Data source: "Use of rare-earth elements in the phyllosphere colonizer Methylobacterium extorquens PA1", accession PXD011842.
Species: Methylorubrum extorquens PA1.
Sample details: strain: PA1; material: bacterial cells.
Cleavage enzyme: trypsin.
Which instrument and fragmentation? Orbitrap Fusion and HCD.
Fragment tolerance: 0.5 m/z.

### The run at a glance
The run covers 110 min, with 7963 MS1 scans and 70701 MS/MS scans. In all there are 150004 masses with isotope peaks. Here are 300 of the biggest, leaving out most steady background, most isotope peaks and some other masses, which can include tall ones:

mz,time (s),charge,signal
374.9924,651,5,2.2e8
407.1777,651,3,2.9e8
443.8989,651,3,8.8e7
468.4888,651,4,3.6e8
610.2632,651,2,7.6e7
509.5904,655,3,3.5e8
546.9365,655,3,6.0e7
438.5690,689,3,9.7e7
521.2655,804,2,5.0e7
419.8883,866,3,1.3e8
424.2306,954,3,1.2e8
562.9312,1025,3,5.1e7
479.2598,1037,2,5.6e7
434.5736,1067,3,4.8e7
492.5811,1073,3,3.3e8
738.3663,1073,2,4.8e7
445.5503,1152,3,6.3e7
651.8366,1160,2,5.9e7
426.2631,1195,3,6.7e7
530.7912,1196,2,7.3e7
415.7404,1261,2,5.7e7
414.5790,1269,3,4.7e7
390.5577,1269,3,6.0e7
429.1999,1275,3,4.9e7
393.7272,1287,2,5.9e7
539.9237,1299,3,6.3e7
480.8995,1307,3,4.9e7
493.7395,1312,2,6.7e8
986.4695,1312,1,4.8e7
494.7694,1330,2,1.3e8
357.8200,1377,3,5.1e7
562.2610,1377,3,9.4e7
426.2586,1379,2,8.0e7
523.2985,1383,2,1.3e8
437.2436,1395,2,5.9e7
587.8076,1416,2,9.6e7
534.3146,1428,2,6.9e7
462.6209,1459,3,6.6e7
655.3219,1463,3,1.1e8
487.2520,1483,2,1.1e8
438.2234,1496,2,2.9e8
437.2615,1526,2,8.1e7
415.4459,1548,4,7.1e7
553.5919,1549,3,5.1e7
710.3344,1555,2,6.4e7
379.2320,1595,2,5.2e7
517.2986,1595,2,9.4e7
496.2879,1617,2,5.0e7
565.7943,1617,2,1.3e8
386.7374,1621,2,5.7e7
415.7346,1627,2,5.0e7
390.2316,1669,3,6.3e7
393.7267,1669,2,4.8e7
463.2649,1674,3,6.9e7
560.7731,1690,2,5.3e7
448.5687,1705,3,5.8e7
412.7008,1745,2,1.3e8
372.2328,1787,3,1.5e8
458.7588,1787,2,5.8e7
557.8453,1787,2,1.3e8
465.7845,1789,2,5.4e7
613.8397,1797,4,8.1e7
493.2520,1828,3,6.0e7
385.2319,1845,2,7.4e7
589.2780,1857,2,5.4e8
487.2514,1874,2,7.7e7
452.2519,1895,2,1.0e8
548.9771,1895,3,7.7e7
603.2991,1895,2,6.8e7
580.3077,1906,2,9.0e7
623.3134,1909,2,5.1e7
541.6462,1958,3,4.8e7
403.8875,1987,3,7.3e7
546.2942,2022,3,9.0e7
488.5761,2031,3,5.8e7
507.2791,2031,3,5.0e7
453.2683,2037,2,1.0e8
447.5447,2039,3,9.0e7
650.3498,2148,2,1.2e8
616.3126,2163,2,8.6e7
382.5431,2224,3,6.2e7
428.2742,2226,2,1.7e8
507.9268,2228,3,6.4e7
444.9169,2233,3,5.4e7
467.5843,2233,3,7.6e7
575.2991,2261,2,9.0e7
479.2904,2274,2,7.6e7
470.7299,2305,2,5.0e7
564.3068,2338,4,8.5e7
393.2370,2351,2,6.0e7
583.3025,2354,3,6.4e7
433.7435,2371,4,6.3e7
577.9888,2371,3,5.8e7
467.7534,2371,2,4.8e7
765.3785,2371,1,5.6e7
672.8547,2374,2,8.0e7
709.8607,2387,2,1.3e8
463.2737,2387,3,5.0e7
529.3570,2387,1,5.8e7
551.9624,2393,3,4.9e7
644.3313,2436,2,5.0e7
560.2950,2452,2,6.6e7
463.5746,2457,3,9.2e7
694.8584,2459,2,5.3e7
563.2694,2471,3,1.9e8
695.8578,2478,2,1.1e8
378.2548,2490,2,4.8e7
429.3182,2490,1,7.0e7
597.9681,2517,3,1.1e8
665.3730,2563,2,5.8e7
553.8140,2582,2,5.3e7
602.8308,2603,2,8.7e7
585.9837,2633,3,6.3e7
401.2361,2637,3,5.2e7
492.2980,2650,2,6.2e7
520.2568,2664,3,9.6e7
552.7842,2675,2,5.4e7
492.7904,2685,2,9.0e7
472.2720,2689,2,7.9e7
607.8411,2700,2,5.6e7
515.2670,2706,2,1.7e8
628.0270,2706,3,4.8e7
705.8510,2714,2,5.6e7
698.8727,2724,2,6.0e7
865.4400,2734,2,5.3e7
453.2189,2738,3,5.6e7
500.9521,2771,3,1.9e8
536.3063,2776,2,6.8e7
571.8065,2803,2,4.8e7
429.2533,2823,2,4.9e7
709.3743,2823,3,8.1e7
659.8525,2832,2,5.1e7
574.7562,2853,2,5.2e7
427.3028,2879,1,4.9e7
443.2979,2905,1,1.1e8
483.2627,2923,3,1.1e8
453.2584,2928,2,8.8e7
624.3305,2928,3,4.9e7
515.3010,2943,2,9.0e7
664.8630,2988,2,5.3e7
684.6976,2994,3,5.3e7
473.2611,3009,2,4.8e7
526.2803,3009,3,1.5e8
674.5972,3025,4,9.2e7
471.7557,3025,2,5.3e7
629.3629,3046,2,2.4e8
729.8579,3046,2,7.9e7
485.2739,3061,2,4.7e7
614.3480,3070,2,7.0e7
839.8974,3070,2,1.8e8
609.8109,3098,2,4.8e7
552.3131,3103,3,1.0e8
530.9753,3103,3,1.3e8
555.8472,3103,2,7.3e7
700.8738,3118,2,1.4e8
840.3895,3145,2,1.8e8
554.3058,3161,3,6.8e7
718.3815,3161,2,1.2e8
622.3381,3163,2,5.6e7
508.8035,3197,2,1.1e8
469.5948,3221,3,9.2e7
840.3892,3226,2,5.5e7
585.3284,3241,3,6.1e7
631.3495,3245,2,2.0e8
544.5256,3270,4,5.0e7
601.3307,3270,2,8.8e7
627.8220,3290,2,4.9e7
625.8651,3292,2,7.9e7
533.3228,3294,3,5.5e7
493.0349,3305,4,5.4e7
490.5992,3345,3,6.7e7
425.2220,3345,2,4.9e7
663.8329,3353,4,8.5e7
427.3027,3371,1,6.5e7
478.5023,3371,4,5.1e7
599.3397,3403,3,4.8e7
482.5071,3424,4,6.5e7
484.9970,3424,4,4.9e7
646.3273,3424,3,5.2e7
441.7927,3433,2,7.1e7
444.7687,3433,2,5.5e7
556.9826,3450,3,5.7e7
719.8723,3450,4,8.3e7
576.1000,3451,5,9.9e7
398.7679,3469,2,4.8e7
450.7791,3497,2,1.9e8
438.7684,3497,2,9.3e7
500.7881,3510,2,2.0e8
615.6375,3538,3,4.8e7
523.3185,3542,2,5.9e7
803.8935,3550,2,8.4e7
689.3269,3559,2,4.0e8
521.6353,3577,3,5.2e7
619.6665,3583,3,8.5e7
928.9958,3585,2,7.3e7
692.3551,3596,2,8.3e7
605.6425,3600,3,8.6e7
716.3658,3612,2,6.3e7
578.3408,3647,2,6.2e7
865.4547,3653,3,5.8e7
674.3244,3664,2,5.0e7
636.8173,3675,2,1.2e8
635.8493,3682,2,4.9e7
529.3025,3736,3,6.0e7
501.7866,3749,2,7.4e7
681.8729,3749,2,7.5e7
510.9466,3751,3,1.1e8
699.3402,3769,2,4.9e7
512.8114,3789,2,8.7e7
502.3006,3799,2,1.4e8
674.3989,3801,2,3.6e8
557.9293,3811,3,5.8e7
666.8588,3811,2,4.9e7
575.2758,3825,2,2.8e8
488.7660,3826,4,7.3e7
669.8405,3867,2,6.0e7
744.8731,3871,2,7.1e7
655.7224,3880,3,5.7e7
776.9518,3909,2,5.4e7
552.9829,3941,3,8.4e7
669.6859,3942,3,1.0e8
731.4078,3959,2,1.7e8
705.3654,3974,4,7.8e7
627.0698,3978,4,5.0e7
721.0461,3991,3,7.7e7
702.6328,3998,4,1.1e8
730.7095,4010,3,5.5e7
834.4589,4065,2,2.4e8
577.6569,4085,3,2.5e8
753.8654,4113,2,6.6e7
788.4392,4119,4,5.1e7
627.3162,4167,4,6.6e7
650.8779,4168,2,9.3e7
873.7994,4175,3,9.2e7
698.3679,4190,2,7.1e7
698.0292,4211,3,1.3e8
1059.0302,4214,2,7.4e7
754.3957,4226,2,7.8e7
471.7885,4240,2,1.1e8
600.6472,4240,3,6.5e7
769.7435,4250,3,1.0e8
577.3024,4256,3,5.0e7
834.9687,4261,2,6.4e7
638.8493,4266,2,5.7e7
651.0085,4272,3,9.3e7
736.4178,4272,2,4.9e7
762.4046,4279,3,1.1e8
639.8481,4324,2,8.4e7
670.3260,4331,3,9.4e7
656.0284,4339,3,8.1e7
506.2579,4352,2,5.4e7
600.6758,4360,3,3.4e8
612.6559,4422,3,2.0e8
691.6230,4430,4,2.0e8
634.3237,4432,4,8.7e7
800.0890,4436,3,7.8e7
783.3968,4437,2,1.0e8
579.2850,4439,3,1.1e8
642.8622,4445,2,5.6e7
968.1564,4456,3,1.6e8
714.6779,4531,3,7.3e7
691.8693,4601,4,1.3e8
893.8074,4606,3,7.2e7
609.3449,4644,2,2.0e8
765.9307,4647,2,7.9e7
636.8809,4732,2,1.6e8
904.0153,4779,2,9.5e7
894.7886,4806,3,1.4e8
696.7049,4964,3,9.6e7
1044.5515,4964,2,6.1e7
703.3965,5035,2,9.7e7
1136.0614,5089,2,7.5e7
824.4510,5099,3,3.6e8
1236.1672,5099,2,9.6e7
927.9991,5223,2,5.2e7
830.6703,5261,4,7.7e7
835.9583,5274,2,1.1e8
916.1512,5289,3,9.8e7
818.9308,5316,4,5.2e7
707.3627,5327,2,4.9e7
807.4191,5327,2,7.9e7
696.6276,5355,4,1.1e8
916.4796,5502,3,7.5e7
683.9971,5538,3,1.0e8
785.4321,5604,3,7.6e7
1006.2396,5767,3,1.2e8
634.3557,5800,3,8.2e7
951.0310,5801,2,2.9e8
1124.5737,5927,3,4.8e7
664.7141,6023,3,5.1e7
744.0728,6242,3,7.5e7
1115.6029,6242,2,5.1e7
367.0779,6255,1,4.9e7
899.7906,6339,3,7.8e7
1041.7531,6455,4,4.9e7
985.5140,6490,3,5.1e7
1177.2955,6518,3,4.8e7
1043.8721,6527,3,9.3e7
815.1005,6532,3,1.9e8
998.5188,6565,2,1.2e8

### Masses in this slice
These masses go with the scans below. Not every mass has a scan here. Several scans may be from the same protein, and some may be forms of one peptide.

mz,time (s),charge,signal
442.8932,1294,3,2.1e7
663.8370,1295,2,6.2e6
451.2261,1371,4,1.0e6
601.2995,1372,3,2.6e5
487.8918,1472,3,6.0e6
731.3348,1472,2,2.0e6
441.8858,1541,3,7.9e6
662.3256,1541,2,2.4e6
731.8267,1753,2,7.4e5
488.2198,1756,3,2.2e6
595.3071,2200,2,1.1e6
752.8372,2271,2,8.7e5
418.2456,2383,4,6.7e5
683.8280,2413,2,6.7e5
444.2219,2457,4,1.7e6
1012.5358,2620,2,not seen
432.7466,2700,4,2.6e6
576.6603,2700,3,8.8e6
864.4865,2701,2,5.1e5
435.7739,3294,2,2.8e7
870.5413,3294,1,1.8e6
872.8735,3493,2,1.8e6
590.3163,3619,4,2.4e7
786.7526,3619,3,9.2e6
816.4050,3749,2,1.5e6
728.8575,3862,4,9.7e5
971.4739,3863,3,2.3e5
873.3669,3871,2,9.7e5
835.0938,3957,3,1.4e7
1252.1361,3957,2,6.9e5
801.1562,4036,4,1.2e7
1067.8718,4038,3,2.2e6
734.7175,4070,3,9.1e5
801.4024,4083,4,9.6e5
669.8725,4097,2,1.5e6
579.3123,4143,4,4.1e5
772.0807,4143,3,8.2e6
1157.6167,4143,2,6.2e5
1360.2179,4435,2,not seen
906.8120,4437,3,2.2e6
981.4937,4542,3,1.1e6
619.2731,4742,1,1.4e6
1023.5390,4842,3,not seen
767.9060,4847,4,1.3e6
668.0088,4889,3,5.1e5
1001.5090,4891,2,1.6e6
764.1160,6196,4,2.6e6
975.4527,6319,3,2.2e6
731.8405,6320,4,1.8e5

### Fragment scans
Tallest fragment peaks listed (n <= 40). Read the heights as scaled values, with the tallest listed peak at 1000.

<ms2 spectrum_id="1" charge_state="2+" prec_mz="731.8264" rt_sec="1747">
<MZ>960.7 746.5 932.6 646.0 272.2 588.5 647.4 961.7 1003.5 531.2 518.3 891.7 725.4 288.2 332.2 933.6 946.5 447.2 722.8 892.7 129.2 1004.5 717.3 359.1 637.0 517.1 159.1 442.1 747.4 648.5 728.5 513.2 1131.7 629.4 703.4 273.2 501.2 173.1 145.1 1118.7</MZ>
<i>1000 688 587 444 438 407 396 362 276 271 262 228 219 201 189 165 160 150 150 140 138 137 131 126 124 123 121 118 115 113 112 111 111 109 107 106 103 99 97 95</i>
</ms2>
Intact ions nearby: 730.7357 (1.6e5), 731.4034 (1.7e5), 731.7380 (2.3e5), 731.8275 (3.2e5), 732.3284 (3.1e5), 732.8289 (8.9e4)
Peptide matches: {"GDN(+0.98)GDAWVEADGKK": 0.99}
From: Chaperone protein DnaK (dnaK, A9W6R7, Methylorubrum extorquens)
Peaks accounted for: 145.1 (a2), 159.1 (immonium W), 173.1 (b2), 288.2 (b3), 332.2 (y3), 442.1 (b5-H2O), 447.2 (y4), 501.2 (y5-NH3), 513.2 (b6-H2O), 518.3 (y5), 531.2 (b6), 588.5 (y11++), 629.4 (y6-H2O), 646.0 (y12++), 647.4 (y6), 648.5 (y6 13C), 703.4 (y13++), 717.3 (b7), 722.8 (prec-H2O++), 728.5 (y7-H2O), 746.5 (y7), 747.4 (y7 13C), 932.6 (y8), 933.6 (y8 13C), 1003.5 (y9), 1004.5 (y9 13C), 1118.7 (y10)

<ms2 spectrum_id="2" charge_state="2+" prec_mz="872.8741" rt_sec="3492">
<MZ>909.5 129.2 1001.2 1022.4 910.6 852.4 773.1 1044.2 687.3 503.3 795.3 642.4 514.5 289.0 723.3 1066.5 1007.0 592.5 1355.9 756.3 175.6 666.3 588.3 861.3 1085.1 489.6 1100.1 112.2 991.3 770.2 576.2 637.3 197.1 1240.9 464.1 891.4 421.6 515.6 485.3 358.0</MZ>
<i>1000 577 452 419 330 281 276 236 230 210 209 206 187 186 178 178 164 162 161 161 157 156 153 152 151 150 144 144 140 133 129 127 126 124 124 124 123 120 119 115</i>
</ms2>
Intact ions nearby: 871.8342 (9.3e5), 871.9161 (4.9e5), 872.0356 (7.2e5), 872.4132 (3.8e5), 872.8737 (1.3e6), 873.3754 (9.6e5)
Peptide matches: {"STNGDTFLGGEDFDNR": 0.99}
From: Chaperone protein DnaK (dnaK, A9W6R7, Methylorubrum extorquens)
Peaks accounted for: 289.0 (y2), 576.2 (b6), 666.3 (y5), 723.3 (b7), 795.3 (y6), 852.4 (y7), 891.4 (y8-H2O), 909.5 (y8), 910.6 (y8 13C), 1022.4 (y9)

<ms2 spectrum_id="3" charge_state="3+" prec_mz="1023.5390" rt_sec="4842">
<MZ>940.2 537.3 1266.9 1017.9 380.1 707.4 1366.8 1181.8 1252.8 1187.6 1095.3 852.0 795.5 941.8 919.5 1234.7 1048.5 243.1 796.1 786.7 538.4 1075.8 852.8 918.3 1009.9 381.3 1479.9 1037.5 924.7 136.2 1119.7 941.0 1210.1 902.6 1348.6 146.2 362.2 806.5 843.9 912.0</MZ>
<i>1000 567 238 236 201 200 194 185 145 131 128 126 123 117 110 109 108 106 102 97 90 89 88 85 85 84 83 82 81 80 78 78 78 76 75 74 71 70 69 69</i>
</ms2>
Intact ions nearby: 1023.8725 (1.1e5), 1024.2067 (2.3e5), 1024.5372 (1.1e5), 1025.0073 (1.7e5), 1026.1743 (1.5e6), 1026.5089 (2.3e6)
Peptide matches: {"VFQGEREMAADNKLLGQFDLVGIPPAPR": 0.99}
From: Chaperone protein DnaK (dnaK, A9W6R7, Methylorubrum extorquens)
Peaks accounted for: 537.3 (y5), 538.4 (y5 13C), 707.4 (y7), 786.7 (b14-H2O++ or b14-NH3++), 795.5 (b14++), 806.5 (y8), 852.0 (b15++ or y16-H2O++), 902.6 (y9-NH3), 918.3 (y17++), 919.5 (y9), 941.8 (y26+++), 1037.5 (y20-H2O++), 1048.5 (b9), 1075.8 (b19++), 1119.7 (b10), 1181.8 (y11 or b21++), 1210.1 (b22++), 1234.7 (b11), 1266.9 (b23++), 1348.6 (b12), 1366.8 (y13), 1479.9 (y14)

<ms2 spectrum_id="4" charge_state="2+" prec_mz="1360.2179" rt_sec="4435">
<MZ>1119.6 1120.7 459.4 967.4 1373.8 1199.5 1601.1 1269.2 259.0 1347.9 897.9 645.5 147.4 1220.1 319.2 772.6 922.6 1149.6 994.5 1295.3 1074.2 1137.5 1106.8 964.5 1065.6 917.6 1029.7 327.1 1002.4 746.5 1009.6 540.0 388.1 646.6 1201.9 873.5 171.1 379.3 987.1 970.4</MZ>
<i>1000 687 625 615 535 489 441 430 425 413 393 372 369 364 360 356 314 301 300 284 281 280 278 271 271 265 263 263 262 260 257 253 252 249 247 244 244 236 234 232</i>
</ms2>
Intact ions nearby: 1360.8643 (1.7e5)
Peptide matches: {"AKIELSSATQTEINLPYITADASGPK isolated at M+1": 0.65}
From: Chaperone protein DnaK (dnaK, A9W6R7, Methylorubrum extorquens), if the peptide is right
Peaks accounted for: 147.4 (y1), 388.1 (y4), 459.4 (y5), 645.5 (y7), 746.5 (y8), 772.6 (a8), 873.5 (a9), 1029.7 (b10), 1119.6 (y11), 1120.7 (y11 13C)

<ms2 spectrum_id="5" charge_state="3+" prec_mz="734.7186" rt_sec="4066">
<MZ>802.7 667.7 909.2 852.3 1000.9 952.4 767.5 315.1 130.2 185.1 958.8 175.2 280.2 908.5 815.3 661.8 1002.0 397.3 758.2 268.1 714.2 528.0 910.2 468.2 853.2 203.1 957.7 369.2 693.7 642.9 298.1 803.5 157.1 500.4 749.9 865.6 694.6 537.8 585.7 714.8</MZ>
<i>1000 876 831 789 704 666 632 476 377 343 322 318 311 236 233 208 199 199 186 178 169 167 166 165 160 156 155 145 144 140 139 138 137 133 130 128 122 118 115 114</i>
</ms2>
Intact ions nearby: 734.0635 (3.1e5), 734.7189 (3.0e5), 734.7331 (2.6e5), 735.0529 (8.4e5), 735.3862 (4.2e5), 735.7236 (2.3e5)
Peptide matches: {"TTPSIVAFTDDGERLVGQPAK": 0.99}
From: Chaperone protein DnaK (dnaK, A9W6R7, Methylorubrum extorquens)
Peaks accounted for: 175.2 (a2), 185.1 (b2-H2O), 203.1 (b2), 298.1 (y3-NH3), 315.1 (y3), 369.2 (b4-H2O), 500.4 (y5 or b5), 528.0 (y10++), 585.7 (y11++), 642.9 (y12++), 667.7 (b13++ or y19+++), 693.7 (y13++), 802.7 (y15++ or b15++), 852.3 (y16++ or b16++), 908.5 (y17++), 952.4 (y18++), 1000.9 (y19++)

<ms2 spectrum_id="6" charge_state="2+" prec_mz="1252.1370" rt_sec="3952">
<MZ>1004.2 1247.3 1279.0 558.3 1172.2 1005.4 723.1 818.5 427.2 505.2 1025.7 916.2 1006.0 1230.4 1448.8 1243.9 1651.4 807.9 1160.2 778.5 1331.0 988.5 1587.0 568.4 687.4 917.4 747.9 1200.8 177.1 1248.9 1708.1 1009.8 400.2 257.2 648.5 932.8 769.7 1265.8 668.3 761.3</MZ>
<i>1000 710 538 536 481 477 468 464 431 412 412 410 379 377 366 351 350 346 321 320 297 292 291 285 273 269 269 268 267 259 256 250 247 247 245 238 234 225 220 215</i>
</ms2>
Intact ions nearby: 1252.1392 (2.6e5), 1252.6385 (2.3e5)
Peptide matches: {"GKVIGIDLGTTNSC(+57.02)VAVMEGTQPR": 0.90}
From: Chaperone protein DnaK (dnaK, A9W6R7, Methylorubrum extorquens)
Peaks accounted for: 257.2 (a3), 400.2 (y3), 558.3 (y5), 568.4 (b6), 687.4 (y6), 778.5 (b8-H2O), 818.5 (y7), 988.5 (y9), 1448.8 (y13), 1587.0 (b16), 1708.1 (y16)

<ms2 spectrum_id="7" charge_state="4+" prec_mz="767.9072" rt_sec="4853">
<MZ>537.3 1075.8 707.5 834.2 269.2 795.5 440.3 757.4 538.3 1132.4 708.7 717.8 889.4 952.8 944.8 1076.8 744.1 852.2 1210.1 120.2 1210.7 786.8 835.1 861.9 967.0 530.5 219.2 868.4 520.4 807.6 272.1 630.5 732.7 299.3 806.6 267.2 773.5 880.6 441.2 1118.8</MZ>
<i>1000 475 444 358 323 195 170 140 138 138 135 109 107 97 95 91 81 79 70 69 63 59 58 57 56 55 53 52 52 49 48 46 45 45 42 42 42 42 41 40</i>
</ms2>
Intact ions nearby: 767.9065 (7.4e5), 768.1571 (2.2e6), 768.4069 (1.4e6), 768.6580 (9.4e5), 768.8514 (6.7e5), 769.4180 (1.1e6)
Same neutral mass as scan 3, at another charge and at about the same time. The peaks in common include scan 3's b14++, b19++, b22++, y5, y7 and y8.
Peptide matches: {"VFQGEREMAADNKLLGQFDLVGIPPAPR": 0.90}
From: Chaperone protein DnaK (dnaK, A9W6R7, Methylorubrum extorquens)
Peaks accounted for: 120.2 (immonium F), 219.2 (a2), 269.2 (y5++), 272.1 (y2), 440.3 (y4), 441.2 (y4 13C), 520.4 (y5-NH3), 537.3 (y5), 538.3 (y5 13C), 707.5 (y7), 708.7 (y7 13C), 717.8 (b19+++), 795.5 (b14++), 806.6 (y8), 880.6 (b16++), 944.8 (b17++), 1075.8 (b19++), 1132.4 (b20++), 1210.1 (b22++)

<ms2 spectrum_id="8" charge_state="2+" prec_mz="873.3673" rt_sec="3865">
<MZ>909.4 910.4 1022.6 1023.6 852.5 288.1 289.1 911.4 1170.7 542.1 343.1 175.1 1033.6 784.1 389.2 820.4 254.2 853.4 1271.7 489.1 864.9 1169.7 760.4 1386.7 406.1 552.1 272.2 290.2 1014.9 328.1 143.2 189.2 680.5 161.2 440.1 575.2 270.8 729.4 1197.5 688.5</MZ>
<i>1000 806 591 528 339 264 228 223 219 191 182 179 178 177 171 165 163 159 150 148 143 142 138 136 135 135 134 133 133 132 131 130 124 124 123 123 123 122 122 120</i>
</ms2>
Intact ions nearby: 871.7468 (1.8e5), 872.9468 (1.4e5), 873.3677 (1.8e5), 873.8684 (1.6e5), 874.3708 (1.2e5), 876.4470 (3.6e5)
Peptide matches: {"STNGDTFLGGEDFDN(+0.98)R": 0.75, "STN(+0.98)GDTFLGGEDFDNR": 0.15}
Same sequence; the site is what is uncertain.
From: Chaperone protein DnaK (dnaK, A9W6R7, Methylorubrum extorquens)
Peaks accounted for (top candidate): 161.2 (a2), 175.1 (y1), 189.2 (b2), 272.2 (y2-H2O), 343.1 (b4-NH3), 853.4 (y7), 910.4 (y8), 911.4 (y8 13C), 1170.7 (y10), 1271.7 (y11), 1386.7 (y12)

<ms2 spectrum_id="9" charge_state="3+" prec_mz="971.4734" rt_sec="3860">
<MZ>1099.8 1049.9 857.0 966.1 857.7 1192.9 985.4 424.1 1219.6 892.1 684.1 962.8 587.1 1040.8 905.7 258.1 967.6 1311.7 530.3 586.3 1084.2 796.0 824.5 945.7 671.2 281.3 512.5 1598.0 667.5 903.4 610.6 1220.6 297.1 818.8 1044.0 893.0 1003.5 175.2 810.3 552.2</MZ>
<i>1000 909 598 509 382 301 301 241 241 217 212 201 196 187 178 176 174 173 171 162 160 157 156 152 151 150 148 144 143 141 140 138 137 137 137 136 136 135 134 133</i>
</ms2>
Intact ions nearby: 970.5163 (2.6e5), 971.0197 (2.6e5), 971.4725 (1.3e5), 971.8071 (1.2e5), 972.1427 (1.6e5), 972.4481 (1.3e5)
Peptide matches: {"GDNGDAWVEADGKKYSPSQISAFTLQK": 0.90}
From: Chaperone protein DnaK (dnaK, A9W6R7, Methylorubrum extorquens)
Peaks accounted for: 258.1 (y2-NH3), 530.3 (b6), 610.6 (y11++), 818.8 (y22+++), 857.0 (y23+++), 892.1 (y16++), 985.4 (y18++), 1003.5 (b19++), 1040.8 (y19-H2O++), 1049.9 (y19++), 1219.6 (y11), 1220.6 (y11 13C), 1598.0 (y14)

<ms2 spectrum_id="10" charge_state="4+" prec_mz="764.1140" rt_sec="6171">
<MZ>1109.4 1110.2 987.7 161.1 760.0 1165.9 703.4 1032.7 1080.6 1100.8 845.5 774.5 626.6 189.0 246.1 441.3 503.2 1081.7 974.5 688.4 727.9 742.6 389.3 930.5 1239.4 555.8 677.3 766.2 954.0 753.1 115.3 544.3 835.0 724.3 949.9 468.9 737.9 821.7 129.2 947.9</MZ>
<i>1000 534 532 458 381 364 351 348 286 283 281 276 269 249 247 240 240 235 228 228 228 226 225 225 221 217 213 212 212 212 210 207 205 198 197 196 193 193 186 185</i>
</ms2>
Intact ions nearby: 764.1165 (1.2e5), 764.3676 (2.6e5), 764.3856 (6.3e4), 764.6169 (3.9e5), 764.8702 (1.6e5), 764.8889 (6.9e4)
Peptide matches: {"STNGDTFLGGEDFDN(+0.98)RVVEYLTAEFKK": 0.20, "STN(+0.98)GDTFLGGEDFDNRVVEYLTAEFKK": 0.15}
Same sequence; the site is what is uncertain.
From: Chaperone protein DnaK (dnaK, A9W6R7, Methylorubrum extorquens), if the peptide is right
Peaks accounted for (top candidate): 129.2 (y1-H2O or y2-H2O++), 161.1 (a2), 189.0 (b2), 760.0 (prec-H2O++++), 930.5 (y15++), 987.7 (y16++), 1109.4 (b20++ or y19++), 1165.9 (b21++ or y20++)

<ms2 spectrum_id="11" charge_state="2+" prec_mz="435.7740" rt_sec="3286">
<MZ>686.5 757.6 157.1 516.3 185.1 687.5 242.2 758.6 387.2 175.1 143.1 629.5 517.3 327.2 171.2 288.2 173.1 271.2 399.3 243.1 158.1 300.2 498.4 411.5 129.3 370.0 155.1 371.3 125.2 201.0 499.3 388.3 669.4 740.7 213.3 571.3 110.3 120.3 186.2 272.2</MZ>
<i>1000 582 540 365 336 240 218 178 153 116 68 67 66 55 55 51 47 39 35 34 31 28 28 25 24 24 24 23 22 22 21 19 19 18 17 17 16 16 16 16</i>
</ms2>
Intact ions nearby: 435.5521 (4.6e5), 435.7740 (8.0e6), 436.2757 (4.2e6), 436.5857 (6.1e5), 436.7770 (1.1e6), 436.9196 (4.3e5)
Peptide matches: {"IAGLEVLR": 0.99}
From: Chaperone protein DnaK (dnaK, A9W6R7, Methylorubrum extorquens)
Peaks accounted for: 157.1 (a2 or y1-H2O), 175.1 (y1), 185.1 (b2), 242.2 (b3), 271.2 (y2-NH3), 288.2 (y2), 327.2 (a4), 387.2 (y3), 388.3 (y3 13C), 498.4 (y4-H2O), 516.3 (y4), 517.3 (y4 13C), 629.5 (y5), 686.5 (y6), 687.5 (y6 13C), 757.6 (y7), 758.6 (y7 13C)

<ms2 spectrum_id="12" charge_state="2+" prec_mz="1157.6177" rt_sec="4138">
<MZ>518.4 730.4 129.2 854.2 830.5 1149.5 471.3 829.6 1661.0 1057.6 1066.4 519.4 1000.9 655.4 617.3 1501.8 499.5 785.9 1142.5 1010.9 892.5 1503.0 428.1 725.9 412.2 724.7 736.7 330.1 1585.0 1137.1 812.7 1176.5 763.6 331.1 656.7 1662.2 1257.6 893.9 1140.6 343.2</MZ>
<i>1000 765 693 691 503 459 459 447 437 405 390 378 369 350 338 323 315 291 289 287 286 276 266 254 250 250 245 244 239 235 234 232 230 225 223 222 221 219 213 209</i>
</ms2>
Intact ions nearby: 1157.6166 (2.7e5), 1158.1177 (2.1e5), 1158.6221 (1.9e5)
Peptide matches: {"ALKDAGVSASEIDEVVLVGGQTR": 0.90}
From: Chaperone protein DnaK (dnaK, A9W6R7, Methylorubrum extorquens)
Peaks accounted for: 428.1 (b4), 471.3 (a5), 499.5 (b5), 518.4 (y5), 519.4 (y5 13C), 617.3 (y6), 655.4 (b7), 730.4 (y7), 829.6 (y8), 830.5 (y16++), 1057.6 (y10), 1149.5 (prec-NH3++), 1257.6 (b13), 1501.8 (y14), 1503.0 (y14 13C), 1585.0 (b16)

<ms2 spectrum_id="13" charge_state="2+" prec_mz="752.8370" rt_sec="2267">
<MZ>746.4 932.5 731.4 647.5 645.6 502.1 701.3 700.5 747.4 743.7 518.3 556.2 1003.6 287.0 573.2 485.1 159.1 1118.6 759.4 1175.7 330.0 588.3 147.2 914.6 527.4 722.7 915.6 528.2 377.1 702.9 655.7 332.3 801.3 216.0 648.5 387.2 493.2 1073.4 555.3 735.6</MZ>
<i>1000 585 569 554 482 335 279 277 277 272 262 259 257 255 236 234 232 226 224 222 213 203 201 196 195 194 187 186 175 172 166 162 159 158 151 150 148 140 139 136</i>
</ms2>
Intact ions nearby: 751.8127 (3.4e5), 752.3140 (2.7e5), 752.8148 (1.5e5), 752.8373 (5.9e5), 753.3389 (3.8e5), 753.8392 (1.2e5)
Relative to scan 1, this peptide measures about 42.02 Da heavier. Shared peaks include scan 1's y6, y7, y8, y9, y10, y11++, y12++ and y13++. Moved by the same mass: scan 1's b3 to 330.0, b6 to 573.2, b7 to 759.4.
Peptide matches: {"(+43.01)-GDNGDAWVEADGKK": 0.80}
From: Chaperone protein DnaK (dnaK, A9W6R7, Methylorubrum extorquens), if the peptide is right
Peaks accounted for: 147.2 (y1), 159.1 (immonium W), 330.0 (b3), 332.3 (y3), 387.2 (b4), 485.1 (b5-NH3), 502.1 (b5), 518.3 (y5), 555.3 (b6-H2O), 556.2 (b6-NH3), 573.2 (b6), 588.3 (y11++), 645.6 (y12++), 647.5 (y6), 648.5 (y6 13C), 702.9 (y13++), 731.4 (a7), 743.7 (prec-H2O++), 746.4 (y7), 747.4 (y7 13C), 759.4 (b7), 914.6 (y8-H2O), 932.5 (y8), 1003.6 (y9), 1118.6 (y10), 1175.7 (y11)

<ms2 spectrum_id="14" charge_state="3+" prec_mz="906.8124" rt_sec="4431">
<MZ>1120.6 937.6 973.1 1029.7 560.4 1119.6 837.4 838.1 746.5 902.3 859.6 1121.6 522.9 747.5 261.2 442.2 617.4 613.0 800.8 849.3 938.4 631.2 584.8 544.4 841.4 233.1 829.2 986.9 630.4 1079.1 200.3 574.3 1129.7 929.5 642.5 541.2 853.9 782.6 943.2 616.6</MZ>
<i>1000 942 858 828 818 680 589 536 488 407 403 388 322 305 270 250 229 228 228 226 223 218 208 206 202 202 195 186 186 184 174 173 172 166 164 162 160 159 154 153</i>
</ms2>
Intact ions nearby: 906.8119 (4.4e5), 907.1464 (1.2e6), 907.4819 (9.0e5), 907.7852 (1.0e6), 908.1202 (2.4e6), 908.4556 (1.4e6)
Peptide matches: {"AKIELSSATQTEINLPYITADASGPK": 0.90}
From: Chaperone protein DnaK (dnaK, A9W6R7, Methylorubrum extorquens)
Peaks accounted for: 200.3 (b2), 560.4 (y11++), 574.3 (y6), 630.4 (b12++), 642.5 (b6), 746.5 (y8), 747.5 (y8 13C), 782.6 (b8-H2O), 800.8 (b15++), 841.4 (y9-H2O), 849.3 (b16++), 859.6 (y9), 986.9 (y19-H2O++ or b18++), 1029.7 (b10), 1119.6 (y11)

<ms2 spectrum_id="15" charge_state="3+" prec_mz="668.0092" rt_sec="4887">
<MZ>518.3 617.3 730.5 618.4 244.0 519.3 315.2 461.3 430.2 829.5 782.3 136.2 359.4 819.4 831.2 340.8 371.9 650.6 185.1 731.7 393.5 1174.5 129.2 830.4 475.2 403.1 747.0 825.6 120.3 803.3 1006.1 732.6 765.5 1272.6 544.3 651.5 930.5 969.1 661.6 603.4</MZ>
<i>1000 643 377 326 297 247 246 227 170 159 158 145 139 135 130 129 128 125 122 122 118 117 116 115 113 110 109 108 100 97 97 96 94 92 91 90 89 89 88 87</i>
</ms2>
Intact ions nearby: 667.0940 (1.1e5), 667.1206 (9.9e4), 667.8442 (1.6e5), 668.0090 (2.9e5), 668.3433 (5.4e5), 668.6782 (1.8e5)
Compared with scan 12, this peptide measures about 312.22 Da lighter. Shared peaks include that scan's y5, y6, y7 and y8. Moved by the same mass: scan 12's b16 to 1272.6 (b13 here).
Peptide matches: {"DAGVSASEIDEVVLVGGQTR": 0.90}
From: Chaperone protein DnaK (dnaK, A9W6R7, Methylorubrum extorquens)
Peaks accounted for: 244.0 (b3), 315.2 (a4), 359.4 (b8++), 430.2 (b5), 461.3 (y4), 518.3 (y5), 519.3 (y5 13C), 617.3 (y6), 618.4 (y6 13C), 730.5 (y7), 829.5 (y8), 1272.6 (b13)

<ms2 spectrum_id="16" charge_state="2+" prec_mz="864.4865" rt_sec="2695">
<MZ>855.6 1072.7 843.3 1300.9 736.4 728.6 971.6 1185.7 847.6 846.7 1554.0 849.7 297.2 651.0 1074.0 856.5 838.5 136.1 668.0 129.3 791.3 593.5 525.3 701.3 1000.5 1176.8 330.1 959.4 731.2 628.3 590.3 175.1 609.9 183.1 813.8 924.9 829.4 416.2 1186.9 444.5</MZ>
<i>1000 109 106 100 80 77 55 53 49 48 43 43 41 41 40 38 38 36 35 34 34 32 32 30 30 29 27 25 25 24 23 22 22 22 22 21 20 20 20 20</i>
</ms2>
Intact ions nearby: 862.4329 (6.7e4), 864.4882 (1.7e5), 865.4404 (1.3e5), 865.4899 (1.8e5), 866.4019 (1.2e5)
Peptide matches: {"EQGIDLTKDKLALQR": 0.99}
From: Chaperone protein DnaK (dnaK, A9W6R7, Methylorubrum extorquens)
Peaks accounted for: 175.1 (y1), 297.2 (b3-H2O), 416.2 (y3), 525.3 (b5-H2O), 593.5 (y10++), 628.3 (a6), 651.0 (y11++), 728.6 (y6), 843.3 (y7), 855.6 (prec-H2O++), 971.6 (y8), 1000.5 (b9), 1072.7 (y9), 1185.7 (y10), 1186.9 (y10 13C), 1300.9 (y11), 1554.0 (b14)

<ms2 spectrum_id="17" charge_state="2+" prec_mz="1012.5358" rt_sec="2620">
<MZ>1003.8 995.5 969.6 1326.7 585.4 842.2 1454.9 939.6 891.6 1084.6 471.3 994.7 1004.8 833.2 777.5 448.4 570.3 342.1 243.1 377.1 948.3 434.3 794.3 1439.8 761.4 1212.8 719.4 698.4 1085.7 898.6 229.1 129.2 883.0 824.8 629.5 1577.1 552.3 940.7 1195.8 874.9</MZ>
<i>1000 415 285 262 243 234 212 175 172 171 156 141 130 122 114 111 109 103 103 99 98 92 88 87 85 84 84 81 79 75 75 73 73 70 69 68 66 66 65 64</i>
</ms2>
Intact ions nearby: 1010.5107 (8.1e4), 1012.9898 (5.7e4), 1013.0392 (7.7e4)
Peptide matches: {"ELVEVKNQGESLIHATEK": 0.99}
From: Chaperone protein DnaK (dnaK, A9W6R7, Methylorubrum extorquens)
Peaks accounted for: 129.2 (y1-H2O), 243.1 (b2), 342.1 (b3), 377.1 (y3), 448.4 (y4), 471.3 (b4), 552.3 (b5-H2O), 570.3 (b5), 585.4 (y5), 698.4 (y6 or b6), 777.5 (y14++), 794.3 (b7-H2O or y7-NH3), 824.8 (b15++), 833.2 (y15-H2O++), 842.2 (y15++), 874.9 (b16++), 891.6 (y16++), 898.6 (y8), 948.3 (y17++), 969.6 (a9), 1003.8 (prec-H2O++), 1084.6 (y10), 1085.7 (y10 13C), 1212.8 (y11), 1326.7 (y12 or b12), 1439.8 (b13), 1454.9 (y13), 1577.1 (b14)

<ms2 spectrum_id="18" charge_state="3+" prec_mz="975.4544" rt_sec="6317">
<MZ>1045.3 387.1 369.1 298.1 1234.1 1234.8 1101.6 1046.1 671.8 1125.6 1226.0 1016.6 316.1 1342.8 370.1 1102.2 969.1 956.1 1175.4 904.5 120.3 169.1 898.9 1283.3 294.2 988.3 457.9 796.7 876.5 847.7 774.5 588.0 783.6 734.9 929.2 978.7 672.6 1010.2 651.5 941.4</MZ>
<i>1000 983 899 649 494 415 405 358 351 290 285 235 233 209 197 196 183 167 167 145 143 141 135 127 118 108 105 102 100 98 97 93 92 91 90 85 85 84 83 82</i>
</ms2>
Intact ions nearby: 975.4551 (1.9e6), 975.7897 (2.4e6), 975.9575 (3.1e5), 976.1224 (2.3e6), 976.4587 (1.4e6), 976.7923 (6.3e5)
Peptide matches: {"STNGDTFLGGEDFDNRVVEYLTAEFK": 0.90}
From: Chaperone protein DnaK (dnaK, A9W6R7, Methylorubrum extorquens)
Peaks accounted for: 120.3 (immonium F), 294.2 (y2), 298.1 (y5++), 734.9 (y19+++ or y12++), 904.5 (b17-H2O++), 988.3 (y16++), 1016.6 (y17++), 1045.3 (y18++), 1101.6 (y19++), 1175.4 (y20++), 1226.0 (y21++), 1283.3 (y22++)

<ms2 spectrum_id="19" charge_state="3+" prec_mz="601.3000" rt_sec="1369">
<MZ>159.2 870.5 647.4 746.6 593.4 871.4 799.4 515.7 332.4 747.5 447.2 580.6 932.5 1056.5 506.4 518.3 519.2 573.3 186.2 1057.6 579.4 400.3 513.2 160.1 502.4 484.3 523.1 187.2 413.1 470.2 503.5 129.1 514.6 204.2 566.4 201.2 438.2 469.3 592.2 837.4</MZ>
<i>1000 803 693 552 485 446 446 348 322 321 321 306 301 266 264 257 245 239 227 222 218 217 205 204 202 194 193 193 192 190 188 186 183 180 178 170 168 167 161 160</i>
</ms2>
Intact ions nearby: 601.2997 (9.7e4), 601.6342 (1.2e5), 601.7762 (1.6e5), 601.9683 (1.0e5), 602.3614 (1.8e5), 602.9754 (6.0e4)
Compared with scan 1, the neutral mass is about 339.24 Da heavier. The peaks in common include that scan's y3, y4, y5, y6, y7 and y8. Moved by the same mass: that scan's b6 to 870.5 (b9 here), b7 to 1056.5 (b10 here).
Peptide matches: {"IARGDNGDAWVEADGKK": 0.99}
From: Chaperone protein DnaK (dnaK, A9W6R7, Methylorubrum extorquens)
Peaks accounted for: 129.1 (y1-H2O), 159.2 (immonium W), 332.4 (y3), 400.3 (b8++), 447.2 (y4), 469.3 (y13+++), 502.4 (y9++), 513.2 (b5), 518.3 (y5), 579.4 (y11-H2O++), 647.4 (y6), 746.6 (y7), 747.5 (y7 13C), 799.4 (b8), 870.5 (b9), 871.4 (b9 13C), 932.5 (y8), 1056.5 (b10), 1057.6 (b10 13C)

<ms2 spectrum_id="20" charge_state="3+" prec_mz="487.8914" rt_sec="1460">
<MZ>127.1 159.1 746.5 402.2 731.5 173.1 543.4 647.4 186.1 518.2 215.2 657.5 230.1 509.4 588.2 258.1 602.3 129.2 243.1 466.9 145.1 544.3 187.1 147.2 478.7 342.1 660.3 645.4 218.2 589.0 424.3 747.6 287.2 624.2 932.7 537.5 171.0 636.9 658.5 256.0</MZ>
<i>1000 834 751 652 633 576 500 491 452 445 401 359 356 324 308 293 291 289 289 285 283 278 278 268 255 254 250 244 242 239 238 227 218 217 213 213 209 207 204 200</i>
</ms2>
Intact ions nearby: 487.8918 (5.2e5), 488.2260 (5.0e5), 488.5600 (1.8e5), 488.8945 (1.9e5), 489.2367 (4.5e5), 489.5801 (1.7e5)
Compared with scan 1, this peptide measures about 0.99 Da lighter. Shared peaks include that scan's b2, y5, y6, y7, y8 and y11++.
Peptide matches: {"GDNGDAWVEADGKK": 0.99}
From: Chaperone protein DnaK (dnaK, A9W6R7, Methylorubrum extorquens)
Peaks accounted for: 145.1 (a2), 147.2 (y1), 159.1 (immonium W), 173.1 (b2), 287.2 (b3), 466.9 (y8++), 518.2 (y5), 588.2 (y11++), 645.4 (y12++), 647.4 (y6), 746.5 (y7), 747.6 (y7 13C), 932.7 (y8)

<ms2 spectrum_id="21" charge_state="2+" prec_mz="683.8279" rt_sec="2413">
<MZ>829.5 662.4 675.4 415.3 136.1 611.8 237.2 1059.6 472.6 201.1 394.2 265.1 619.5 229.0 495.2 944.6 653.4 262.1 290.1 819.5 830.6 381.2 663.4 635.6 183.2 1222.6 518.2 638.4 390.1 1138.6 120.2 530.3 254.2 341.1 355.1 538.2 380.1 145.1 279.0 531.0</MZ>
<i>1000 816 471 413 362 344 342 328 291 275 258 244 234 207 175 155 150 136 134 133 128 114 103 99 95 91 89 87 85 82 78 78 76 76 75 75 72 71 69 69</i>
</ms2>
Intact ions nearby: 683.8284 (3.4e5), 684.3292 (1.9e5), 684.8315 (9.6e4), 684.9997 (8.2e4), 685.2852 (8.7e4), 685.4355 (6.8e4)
Peptide matches: {"(+43.01)-TYDDPLTQKDK": 0.90}
From: Chaperone protein DnaK (dnaK, A9W6R7, Methylorubrum extorquens)
Peaks accounted for: 136.1 (immonium Y), 145.1 (b1), 262.1 (y2), 290.1 (b2-H2O), 390.1 (y3), 415.3 (y7++), 518.2 (y4), 530.3 (y9++), 538.2 (b4), 611.8 (y10++), 619.5 (y5), 829.5 (y7), 830.6 (y7 13C), 944.6 (y8), 1059.6 (y9), 1222.6 (y10)

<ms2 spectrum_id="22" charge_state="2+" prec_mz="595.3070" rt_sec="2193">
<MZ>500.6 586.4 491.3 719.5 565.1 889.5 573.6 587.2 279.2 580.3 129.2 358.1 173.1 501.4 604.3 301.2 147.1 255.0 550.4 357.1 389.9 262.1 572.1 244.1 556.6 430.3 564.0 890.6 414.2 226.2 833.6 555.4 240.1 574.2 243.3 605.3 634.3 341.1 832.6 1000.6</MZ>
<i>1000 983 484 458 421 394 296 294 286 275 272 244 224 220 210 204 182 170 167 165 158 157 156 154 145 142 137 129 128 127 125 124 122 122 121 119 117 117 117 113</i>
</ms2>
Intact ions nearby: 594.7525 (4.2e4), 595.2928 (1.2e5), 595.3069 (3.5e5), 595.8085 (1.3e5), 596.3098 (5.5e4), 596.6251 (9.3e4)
Peptide matches: {"(+43.01)-EQGIDLTKDK": 0.90}
From: Chaperone protein DnaK (dnaK, A9W6R7, Methylorubrum extorquens)
Peaks accounted for: 129.2 (y1-H2O), 147.1 (y1), 173.1 (b1), 244.1 (y2-H2O), 262.1 (y2), 301.2 (b2), 341.1 (b3-NH3), 358.1 (b3), 491.3 (y4), 586.4 (prec-H2O++), 604.3 (y5), 719.5 (y6), 832.6 (y7), 889.5 (y8), 890.6 (y8 13C), 1000.6 (y9-NH3)

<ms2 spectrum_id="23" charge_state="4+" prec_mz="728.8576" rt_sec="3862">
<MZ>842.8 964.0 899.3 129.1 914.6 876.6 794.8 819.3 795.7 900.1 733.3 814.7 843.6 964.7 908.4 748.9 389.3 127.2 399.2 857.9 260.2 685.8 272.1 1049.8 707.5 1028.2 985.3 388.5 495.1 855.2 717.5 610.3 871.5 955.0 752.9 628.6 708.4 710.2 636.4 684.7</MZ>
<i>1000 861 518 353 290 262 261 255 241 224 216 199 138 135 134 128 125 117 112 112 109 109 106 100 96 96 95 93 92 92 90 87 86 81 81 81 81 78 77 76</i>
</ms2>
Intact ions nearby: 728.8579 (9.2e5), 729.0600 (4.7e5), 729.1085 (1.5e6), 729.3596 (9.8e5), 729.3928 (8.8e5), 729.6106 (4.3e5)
Same neutral mass as scan 9, in a different charge state and at about the same time. The peaks in common include scan 9's y11++, y18++ and y19++.
Peptide matches: {"GDNGDAWVEADGKKYSPSQISAFTLQK": 0.90}
From: Chaperone protein DnaK (dnaK, A9W6R7, Methylorubrum extorquens)
Peaks accounted for: 129.1 (y1-H2O), 388.5 (y3), 610.3 (y11++), 636.4 (y5), 707.5 (y6), 733.3 (y20+++), 842.8 (b24+++), 985.3 (y18++), 1049.8 (y19++)

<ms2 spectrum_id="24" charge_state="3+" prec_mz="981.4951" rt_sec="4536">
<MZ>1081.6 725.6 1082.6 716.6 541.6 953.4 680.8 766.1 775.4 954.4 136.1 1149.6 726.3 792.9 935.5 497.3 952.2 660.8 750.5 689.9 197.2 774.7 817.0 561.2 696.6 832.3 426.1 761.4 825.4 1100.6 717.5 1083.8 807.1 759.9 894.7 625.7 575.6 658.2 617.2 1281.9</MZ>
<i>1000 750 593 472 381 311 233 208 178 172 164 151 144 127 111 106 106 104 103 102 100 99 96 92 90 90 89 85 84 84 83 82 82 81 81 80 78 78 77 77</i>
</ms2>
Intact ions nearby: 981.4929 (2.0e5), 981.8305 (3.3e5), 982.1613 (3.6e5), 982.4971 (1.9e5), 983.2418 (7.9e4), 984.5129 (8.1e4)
Peptide matches: {"ETAESHLGQPVTQAVITVPAYFNDAQR": 0.90}
From: Chaperone protein DnaK (dnaK, A9W6R7, Methylorubrum extorquens)
Peaks accounted for: 136.1 (immonium Y), 541.6 (y9++), 575.6 (b11++), 625.7 (b12++), 680.8 (b13-H2O++), 689.9 (b13++), 716.6 (b14-H2O++), 725.6 (b14++), 750.5 (y6), 766.1 (b15-H2O++), 775.4 (b15++), 825.4 (b8), 935.5 (b9-H2O), 953.4 (b9), 954.4 (b9 13C), 1081.6 (y9), 1082.6 (y9 13C), 1149.6 (b11), 1281.9 (y11)

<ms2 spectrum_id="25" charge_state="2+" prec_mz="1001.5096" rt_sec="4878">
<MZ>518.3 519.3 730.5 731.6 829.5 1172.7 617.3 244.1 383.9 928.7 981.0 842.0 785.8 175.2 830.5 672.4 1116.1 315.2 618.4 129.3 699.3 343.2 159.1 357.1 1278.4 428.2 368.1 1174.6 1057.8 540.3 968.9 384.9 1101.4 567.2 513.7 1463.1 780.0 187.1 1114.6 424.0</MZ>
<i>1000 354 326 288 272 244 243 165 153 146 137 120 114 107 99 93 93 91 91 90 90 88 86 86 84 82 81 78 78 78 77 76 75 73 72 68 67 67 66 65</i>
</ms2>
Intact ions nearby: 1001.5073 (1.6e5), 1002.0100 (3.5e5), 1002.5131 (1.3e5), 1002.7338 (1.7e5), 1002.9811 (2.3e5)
The same neutral mass as scan 15, at another charge and at about the same time. Recurring here: scan 15's b3, y5, y6, y7 and y8.
Peptide matches: {"DAGVSASEIDEVVLVGGQTR": 0.99}
From: Chaperone protein DnaK (dnaK, A9W6R7, Methylorubrum extorquens)
Peaks accounted for: 159.1 (a2), 175.2 (y1), 187.1 (b2), 244.1 (b3), 315.2 (a4), 343.2 (b4), 518.3 (y5), 519.3 (y5 13C), 617.3 (y6), 618.4 (y6 13C), 699.3 (b8-H2O), 730.5 (y7), 829.5 (y8), 928.7 (y9), 1057.8 (y10), 1172.7 (y11)

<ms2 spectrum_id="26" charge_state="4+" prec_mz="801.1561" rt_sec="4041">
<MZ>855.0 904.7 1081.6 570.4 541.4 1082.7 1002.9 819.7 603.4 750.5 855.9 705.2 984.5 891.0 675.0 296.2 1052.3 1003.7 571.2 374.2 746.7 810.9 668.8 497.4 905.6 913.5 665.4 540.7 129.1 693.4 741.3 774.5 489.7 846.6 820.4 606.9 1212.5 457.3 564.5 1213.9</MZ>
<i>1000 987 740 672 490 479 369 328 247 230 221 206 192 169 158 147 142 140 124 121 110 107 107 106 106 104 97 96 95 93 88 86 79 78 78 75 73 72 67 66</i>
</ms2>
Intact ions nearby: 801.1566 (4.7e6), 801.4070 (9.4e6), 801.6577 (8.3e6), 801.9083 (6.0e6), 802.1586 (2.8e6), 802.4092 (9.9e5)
Compared with scan 24, the neutral mass is about 259.13 Da heavier. The peaks in common include scan 24's y6, y9 and y9++. Moved by the same mass, divided by the ion's charge: scan 24's b9 to 1212.5 (b11 here), b11++ to 705.2 (b13++ here), b13++ to 819.7 (b15++ here), b14++ to 855.0 (b16++ here), b15++ to 904.7 (b17++ here).
Peptide matches: {"MKETAESHLGQPVTQAVITVPAYFNDAQR": 0.99}
From: Chaperone protein DnaK (dnaK, A9W6R7, Methylorubrum extorquens)
Peaks accounted for: 374.2 (y3), 457.3 (y7++), 541.4 (y9++), 570.4 (b16+++), 603.4 (y5), 606.9 (b11++), 675.0 (b19+++), 705.2 (b13++), 750.5 (y6), 819.7 (b15++), 855.0 (b16++), 904.7 (b17++), 913.5 (y7), 984.5 (y8), 1002.9 (b19-H2O++), 1052.3 (b20-H2O++), 1081.6 (y9), 1082.7 (y9 13C), 1212.5 (b11)

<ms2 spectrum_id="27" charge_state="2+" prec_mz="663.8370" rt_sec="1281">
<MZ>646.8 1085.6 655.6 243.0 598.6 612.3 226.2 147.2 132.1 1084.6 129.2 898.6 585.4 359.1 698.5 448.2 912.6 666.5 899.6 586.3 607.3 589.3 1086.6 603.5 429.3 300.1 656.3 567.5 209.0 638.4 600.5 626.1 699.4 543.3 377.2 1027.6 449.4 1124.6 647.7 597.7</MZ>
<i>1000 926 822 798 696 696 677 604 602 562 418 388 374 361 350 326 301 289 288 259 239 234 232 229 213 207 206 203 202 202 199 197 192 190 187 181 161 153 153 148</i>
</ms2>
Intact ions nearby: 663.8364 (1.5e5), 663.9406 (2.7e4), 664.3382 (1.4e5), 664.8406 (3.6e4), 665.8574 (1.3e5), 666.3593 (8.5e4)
Compared with scan 17, the neutral mass is about 697.40 Da lighter. Recurring here: scan 17's y3, y4, y5, y8 and y10.
Peptide matches: {"NQGESLIHATEK": 0.99}
From: Chaperone protein DnaK (dnaK, A9W6R7, Methylorubrum extorquens)
Peaks accounted for: 129.2 (y1-H2O), 147.2 (y1), 226.2 (b2-NH3), 243.0 (b2), 300.1 (b3), 377.2 (y3), 429.3 (b4), 448.2 (y4), 585.4 (y5), 607.3 (y11++), 698.5 (y6), 699.4 (y6 13C), 898.6 (y8), 899.6 (y8 13C), 1027.6 (y9), 1084.6 (y10)

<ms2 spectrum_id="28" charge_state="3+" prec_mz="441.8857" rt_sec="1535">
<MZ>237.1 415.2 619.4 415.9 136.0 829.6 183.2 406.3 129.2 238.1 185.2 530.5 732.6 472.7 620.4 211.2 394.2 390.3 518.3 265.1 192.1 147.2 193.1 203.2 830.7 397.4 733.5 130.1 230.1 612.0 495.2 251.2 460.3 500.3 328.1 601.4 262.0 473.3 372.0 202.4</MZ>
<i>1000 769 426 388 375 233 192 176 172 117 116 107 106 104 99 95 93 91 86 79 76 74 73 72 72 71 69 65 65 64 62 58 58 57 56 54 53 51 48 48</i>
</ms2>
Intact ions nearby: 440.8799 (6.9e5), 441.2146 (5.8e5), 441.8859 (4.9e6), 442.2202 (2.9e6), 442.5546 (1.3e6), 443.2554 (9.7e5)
Compared with scan 21, this peptide measures about 43.01 Da lighter. Shared peaks include that scan's y3, y4, y5, y7, y7++, y9++ and y10++. Shifted by that mass: scan 21's b4 to 495.2.
Peptide matches: {"TYDDPLTQKDK": 0.99}
From: Chaperone protein DnaK (dnaK, A9W6R7, Methylorubrum extorquens)
Peaks accounted for: 129.2 (y1-H2O), 136.0 (immonium Y), 147.2 (y1), 237.1 (a2), 265.1 (b2), 390.3 (y3), 406.3 (y7-H2O++), 415.2 (y7++), 472.7 (y8++), 495.2 (b4), 500.3 (y4-H2O), 518.3 (y4), 530.5 (y9++), 601.4 (y5-H2O), 612.0 (y10++), 619.4 (y5), 620.4 (y5 13C), 732.6 (y6), 829.6 (y7), 830.7 (y7 13C)

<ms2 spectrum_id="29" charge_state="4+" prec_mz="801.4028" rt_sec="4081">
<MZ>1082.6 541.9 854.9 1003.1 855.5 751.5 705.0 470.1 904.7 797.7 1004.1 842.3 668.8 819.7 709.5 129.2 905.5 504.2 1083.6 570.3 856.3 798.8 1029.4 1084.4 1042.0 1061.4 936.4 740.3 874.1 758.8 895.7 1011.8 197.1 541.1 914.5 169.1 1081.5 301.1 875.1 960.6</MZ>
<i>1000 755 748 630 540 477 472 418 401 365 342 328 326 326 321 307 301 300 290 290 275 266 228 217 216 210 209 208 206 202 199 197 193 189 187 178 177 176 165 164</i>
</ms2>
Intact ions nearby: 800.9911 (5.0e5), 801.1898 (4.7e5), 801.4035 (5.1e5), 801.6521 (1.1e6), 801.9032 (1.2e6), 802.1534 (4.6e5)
Against scan 26, this peptide measures about 0.99 Da heavier. The peaks in common include scan 26's b13++, b15++, b16++ and b17++.
Peptide matches: {"MKETAESHLGQPVTQAVITVPAYFN(+0.98)DAQR": 0.55, "MKETAESHLGQPVTQAVITVPAYFNDAQ(+0.98)R": 0.25}
Same sequence; the site is what is uncertain.
From: Chaperone protein DnaK (dnaK, A9W6R7, Methylorubrum extorquens)
Peaks accounted for (top candidate): 504.2 (b14+++), 541.9 (y9++), 705.0 (b13++), 740.3 (b21+++), 751.5 (y6), 819.7 (b15++), 854.9 (b16++), 895.7 (b17-H2O++), 904.7 (b17++), 914.5 (y7 or b8), 1011.8 (b19++), 1061.4 (b20++), 1082.6 (y9), 1083.6 (y9 13C)

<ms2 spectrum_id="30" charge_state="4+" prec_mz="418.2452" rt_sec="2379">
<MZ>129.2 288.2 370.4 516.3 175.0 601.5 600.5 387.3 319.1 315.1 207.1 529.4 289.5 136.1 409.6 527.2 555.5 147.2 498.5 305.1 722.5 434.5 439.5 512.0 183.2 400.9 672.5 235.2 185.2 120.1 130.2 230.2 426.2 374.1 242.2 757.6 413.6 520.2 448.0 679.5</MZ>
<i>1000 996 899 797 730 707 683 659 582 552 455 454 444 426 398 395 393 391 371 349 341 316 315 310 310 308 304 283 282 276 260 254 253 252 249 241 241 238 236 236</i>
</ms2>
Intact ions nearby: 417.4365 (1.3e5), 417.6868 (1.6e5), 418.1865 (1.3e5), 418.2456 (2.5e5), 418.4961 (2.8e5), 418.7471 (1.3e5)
Against scan 11, this peptide measures about 799.42 Da heavier. Shared peaks include scan 11's y1, y2, y3, y4 and y7.
Peptide matches: {"QATKDAGKIAGLEVLR": 0.99}
From: Chaperone protein DnaK (dnaK, A9W6R7, Methylorubrum extorquens)
Peaks accounted for: 175.0 (y1), 288.2 (y2), 387.3 (y3), 400.9 (b8++), 516.3 (y4), 672.5 (b7), 757.6 (y7)

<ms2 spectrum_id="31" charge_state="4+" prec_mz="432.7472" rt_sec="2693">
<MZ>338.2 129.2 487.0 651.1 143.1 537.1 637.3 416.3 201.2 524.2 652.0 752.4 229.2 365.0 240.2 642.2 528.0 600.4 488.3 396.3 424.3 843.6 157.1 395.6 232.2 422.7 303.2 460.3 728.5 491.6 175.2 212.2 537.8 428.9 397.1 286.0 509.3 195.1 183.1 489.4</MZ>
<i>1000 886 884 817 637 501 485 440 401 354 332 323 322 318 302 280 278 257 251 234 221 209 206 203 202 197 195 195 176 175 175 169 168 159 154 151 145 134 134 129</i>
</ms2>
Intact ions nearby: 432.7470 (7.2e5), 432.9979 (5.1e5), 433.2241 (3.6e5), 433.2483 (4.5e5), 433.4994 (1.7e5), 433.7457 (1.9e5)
Same neutral mass as scan 16, in a different charge state and at about the same time. Shared peaks include scan 16's y1, y3, y6, y7 and y11++.
Peptide matches: {"EQGIDLTKDKLALQR": 0.99}
From: Chaperone protein DnaK (dnaK, A9W6R7, Methylorubrum extorquens)
Peaks accounted for: 157.1 (y1-H2O), 175.2 (y1), 240.2 (b2-H2O), 303.2 (y2), 365.0 (y6++), 416.3 (y3), 422.7 (y7++), 537.1 (y9++), 600.4 (y5), 651.1 (y11++), 728.5 (y6), 843.6 (y7)

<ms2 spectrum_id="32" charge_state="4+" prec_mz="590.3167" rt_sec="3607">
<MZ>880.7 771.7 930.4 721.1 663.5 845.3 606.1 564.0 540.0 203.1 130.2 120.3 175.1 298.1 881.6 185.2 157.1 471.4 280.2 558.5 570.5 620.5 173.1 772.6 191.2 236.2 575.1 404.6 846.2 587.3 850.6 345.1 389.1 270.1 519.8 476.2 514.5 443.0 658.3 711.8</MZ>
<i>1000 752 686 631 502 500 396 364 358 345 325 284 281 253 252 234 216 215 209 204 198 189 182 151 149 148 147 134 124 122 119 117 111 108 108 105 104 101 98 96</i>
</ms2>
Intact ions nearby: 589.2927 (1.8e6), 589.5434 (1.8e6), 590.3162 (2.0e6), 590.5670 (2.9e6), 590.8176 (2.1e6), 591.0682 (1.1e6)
Against scan 5, this peptide measures about 156.10 Da heavier. Recurring here: that scan's b2. Moved by the same mass, divided by the ion's charge: scan 5's y3 to 471.4 (y4 here), y10++ to 606.1 (y11++ here), y11++ to 663.5 (y12++ here), y12++ to 721.1 (y13++ here), y13++ to 771.7 (y14++ here).
Peptide matches: {"TTPSIVAFTDDGERLVGQPAKR": 0.99}
From: Chaperone protein DnaK (dnaK, A9W6R7, Methylorubrum extorquens)
Peaks accounted for: 120.3 (immonium F), 157.1 (y1-H2O), 175.1 (y1), 185.2 (b2-H2O), 203.1 (b2), 236.2 (y4++), 404.6 (y11+++), 471.4 (y4), 564.0 (y15+++), 575.1 (b11++), 606.1 (y11++), 620.5 (y17+++), 658.3 (y18+++), 663.5 (y12++), 721.1 (y13++), 771.7 (y14++), 845.3 (y15++), 880.7 (y16++ or b17++), 930.4 (y17++)

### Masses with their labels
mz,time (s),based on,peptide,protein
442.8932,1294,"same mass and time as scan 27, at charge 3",NQGESLIHATEK,dnaK
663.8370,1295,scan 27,NQGESLIHATEK,dnaK
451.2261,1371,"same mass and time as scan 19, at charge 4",IARGDNGDAWVEADGKK,dnaK
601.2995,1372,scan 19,IARGDNGDAWVEADGKK,dnaK
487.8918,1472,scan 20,GDNGDAWVEADGKK,dnaK
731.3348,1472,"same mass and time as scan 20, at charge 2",GDNGDAWVEADGKK,dnaK
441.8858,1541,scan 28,TYDDPLTQKDK,dnaK
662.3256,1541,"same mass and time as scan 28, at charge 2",TYDDPLTQKDK,dnaK
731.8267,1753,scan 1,GDN(+0.98)GDAWVEADGKK,dnaK
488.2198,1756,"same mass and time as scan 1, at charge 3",GDN(+0.98)GDAWVEADGKK,dnaK
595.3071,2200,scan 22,(+43.01)-EQGIDLTKDK,dnaK
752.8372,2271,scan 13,(+43.01)-GDNGDAWVEADGKK (uncertain),"dnaK, if the peptide is right"
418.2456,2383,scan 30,QATKDAGKIAGLEVLR,dnaK
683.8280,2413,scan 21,(+43.01)-TYDDPLTQKDK,dnaK
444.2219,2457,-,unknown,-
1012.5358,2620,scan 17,ELVEVKNQGESLIHATEK,dnaK
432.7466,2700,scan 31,EQGIDLTKDKLALQR,dnaK
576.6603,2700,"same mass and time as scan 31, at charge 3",EQGIDLTKDKLALQR,dnaK
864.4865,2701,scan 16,EQGIDLTKDKLALQR,dnaK
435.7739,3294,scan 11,IAGLEVLR,dnaK
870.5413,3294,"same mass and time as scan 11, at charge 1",IAGLEVLR,dnaK
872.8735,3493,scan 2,STNGDTFLGGEDFDNR,dnaK
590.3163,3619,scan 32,TTPSIVAFTDDGERLVGQPAKR,dnaK
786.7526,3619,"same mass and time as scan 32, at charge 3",TTPSIVAFTDDGERLVGQPAKR,dnaK
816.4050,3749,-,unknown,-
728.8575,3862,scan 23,GDNGDAWVEADGKKYSPSQISAFTLQK,dnaK
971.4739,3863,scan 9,GDNGDAWVEADGKKYSPSQISAFTLQK,dnaK
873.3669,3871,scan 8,STNGDTFLGGEDFDN(+0.98)R (site uncertain),dnaK
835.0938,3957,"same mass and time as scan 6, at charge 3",GKVIGIDLGTTNSC(+57.02)VAVMEGTQPR,dnaK
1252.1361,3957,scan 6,GKVIGIDLGTTNSC(+57.02)VAVMEGTQPR,dnaK
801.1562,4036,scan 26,MKETAESHLGQPVTQAVITVPAYFNDAQR,dnaK
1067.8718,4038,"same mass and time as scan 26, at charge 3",MKETAESHLGQPVTQAVITVPAYFNDAQR,dnaK
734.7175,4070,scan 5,TTPSIVAFTDDGERLVGQPAK,dnaK
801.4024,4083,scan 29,MKETAESHLGQPVTQAVITVPAYFN(+0.98)DAQR (site uncertain),dnaK
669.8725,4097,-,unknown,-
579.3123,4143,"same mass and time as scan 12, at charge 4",ALKDAGVSASEIDEVVLVGGQTR,dnaK
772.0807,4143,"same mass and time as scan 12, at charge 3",ALKDAGVSASEIDEVVLVGGQTR,dnaK
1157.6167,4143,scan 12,ALKDAGVSASEIDEVVLVGGQTR,dnaK
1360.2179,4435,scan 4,AKIELSSATQTEINLPYITADASGPK isolated at M+1 (uncertain),"dnaK, if the peptide is right"
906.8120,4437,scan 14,AKIELSSATQTEINLPYITADASGPK,dnaK
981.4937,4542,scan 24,ETAESHLGQPVTQAVITVPAYFNDAQR,dnaK
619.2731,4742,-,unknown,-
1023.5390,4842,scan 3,VFQGEREMAADNKLLGQFDLVGIPPAPR,dnaK
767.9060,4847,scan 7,VFQGEREMAADNKLLGQFDLVGIPPAPR,dnaK
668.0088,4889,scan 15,DAGVSASEIDEVVLVGGQTR,dnaK
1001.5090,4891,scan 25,DAGVSASEIDEVVLVGGQTR,dnaK
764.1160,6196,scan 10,STNGDTFLGGEDFDN(+0.98)RVVEYLTAEFKK (only a guess),"dnaK, if the peptide is right"
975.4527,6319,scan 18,STNGDTFLGGEDFDNRVVEYLTAEFK,dnaK
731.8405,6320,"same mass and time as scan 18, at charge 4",STNGDTFLGGEDFDNRVVEYLTAEFK,dnaK

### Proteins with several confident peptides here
- Scans 1, 2, 3, 5, 6, 7, 8, 9, 11, 12, 14, 15, 16, 17, 18, 19, 20, 21, 22, 23, 24, 25, 26, 27, 28, 29, 30, 31 and 32: 21 peptides of Chaperone protein DnaK (dnaK, A9W6R7, Methylorubrum extorquens). These scans cover residues 2-25, 35-56, 76-86, 93-167, 215-240, 242-256, 264-289, 318-340, 435-462 and 526-543 of its 639 residues. Scans 4, 10 and 13 may belong here too.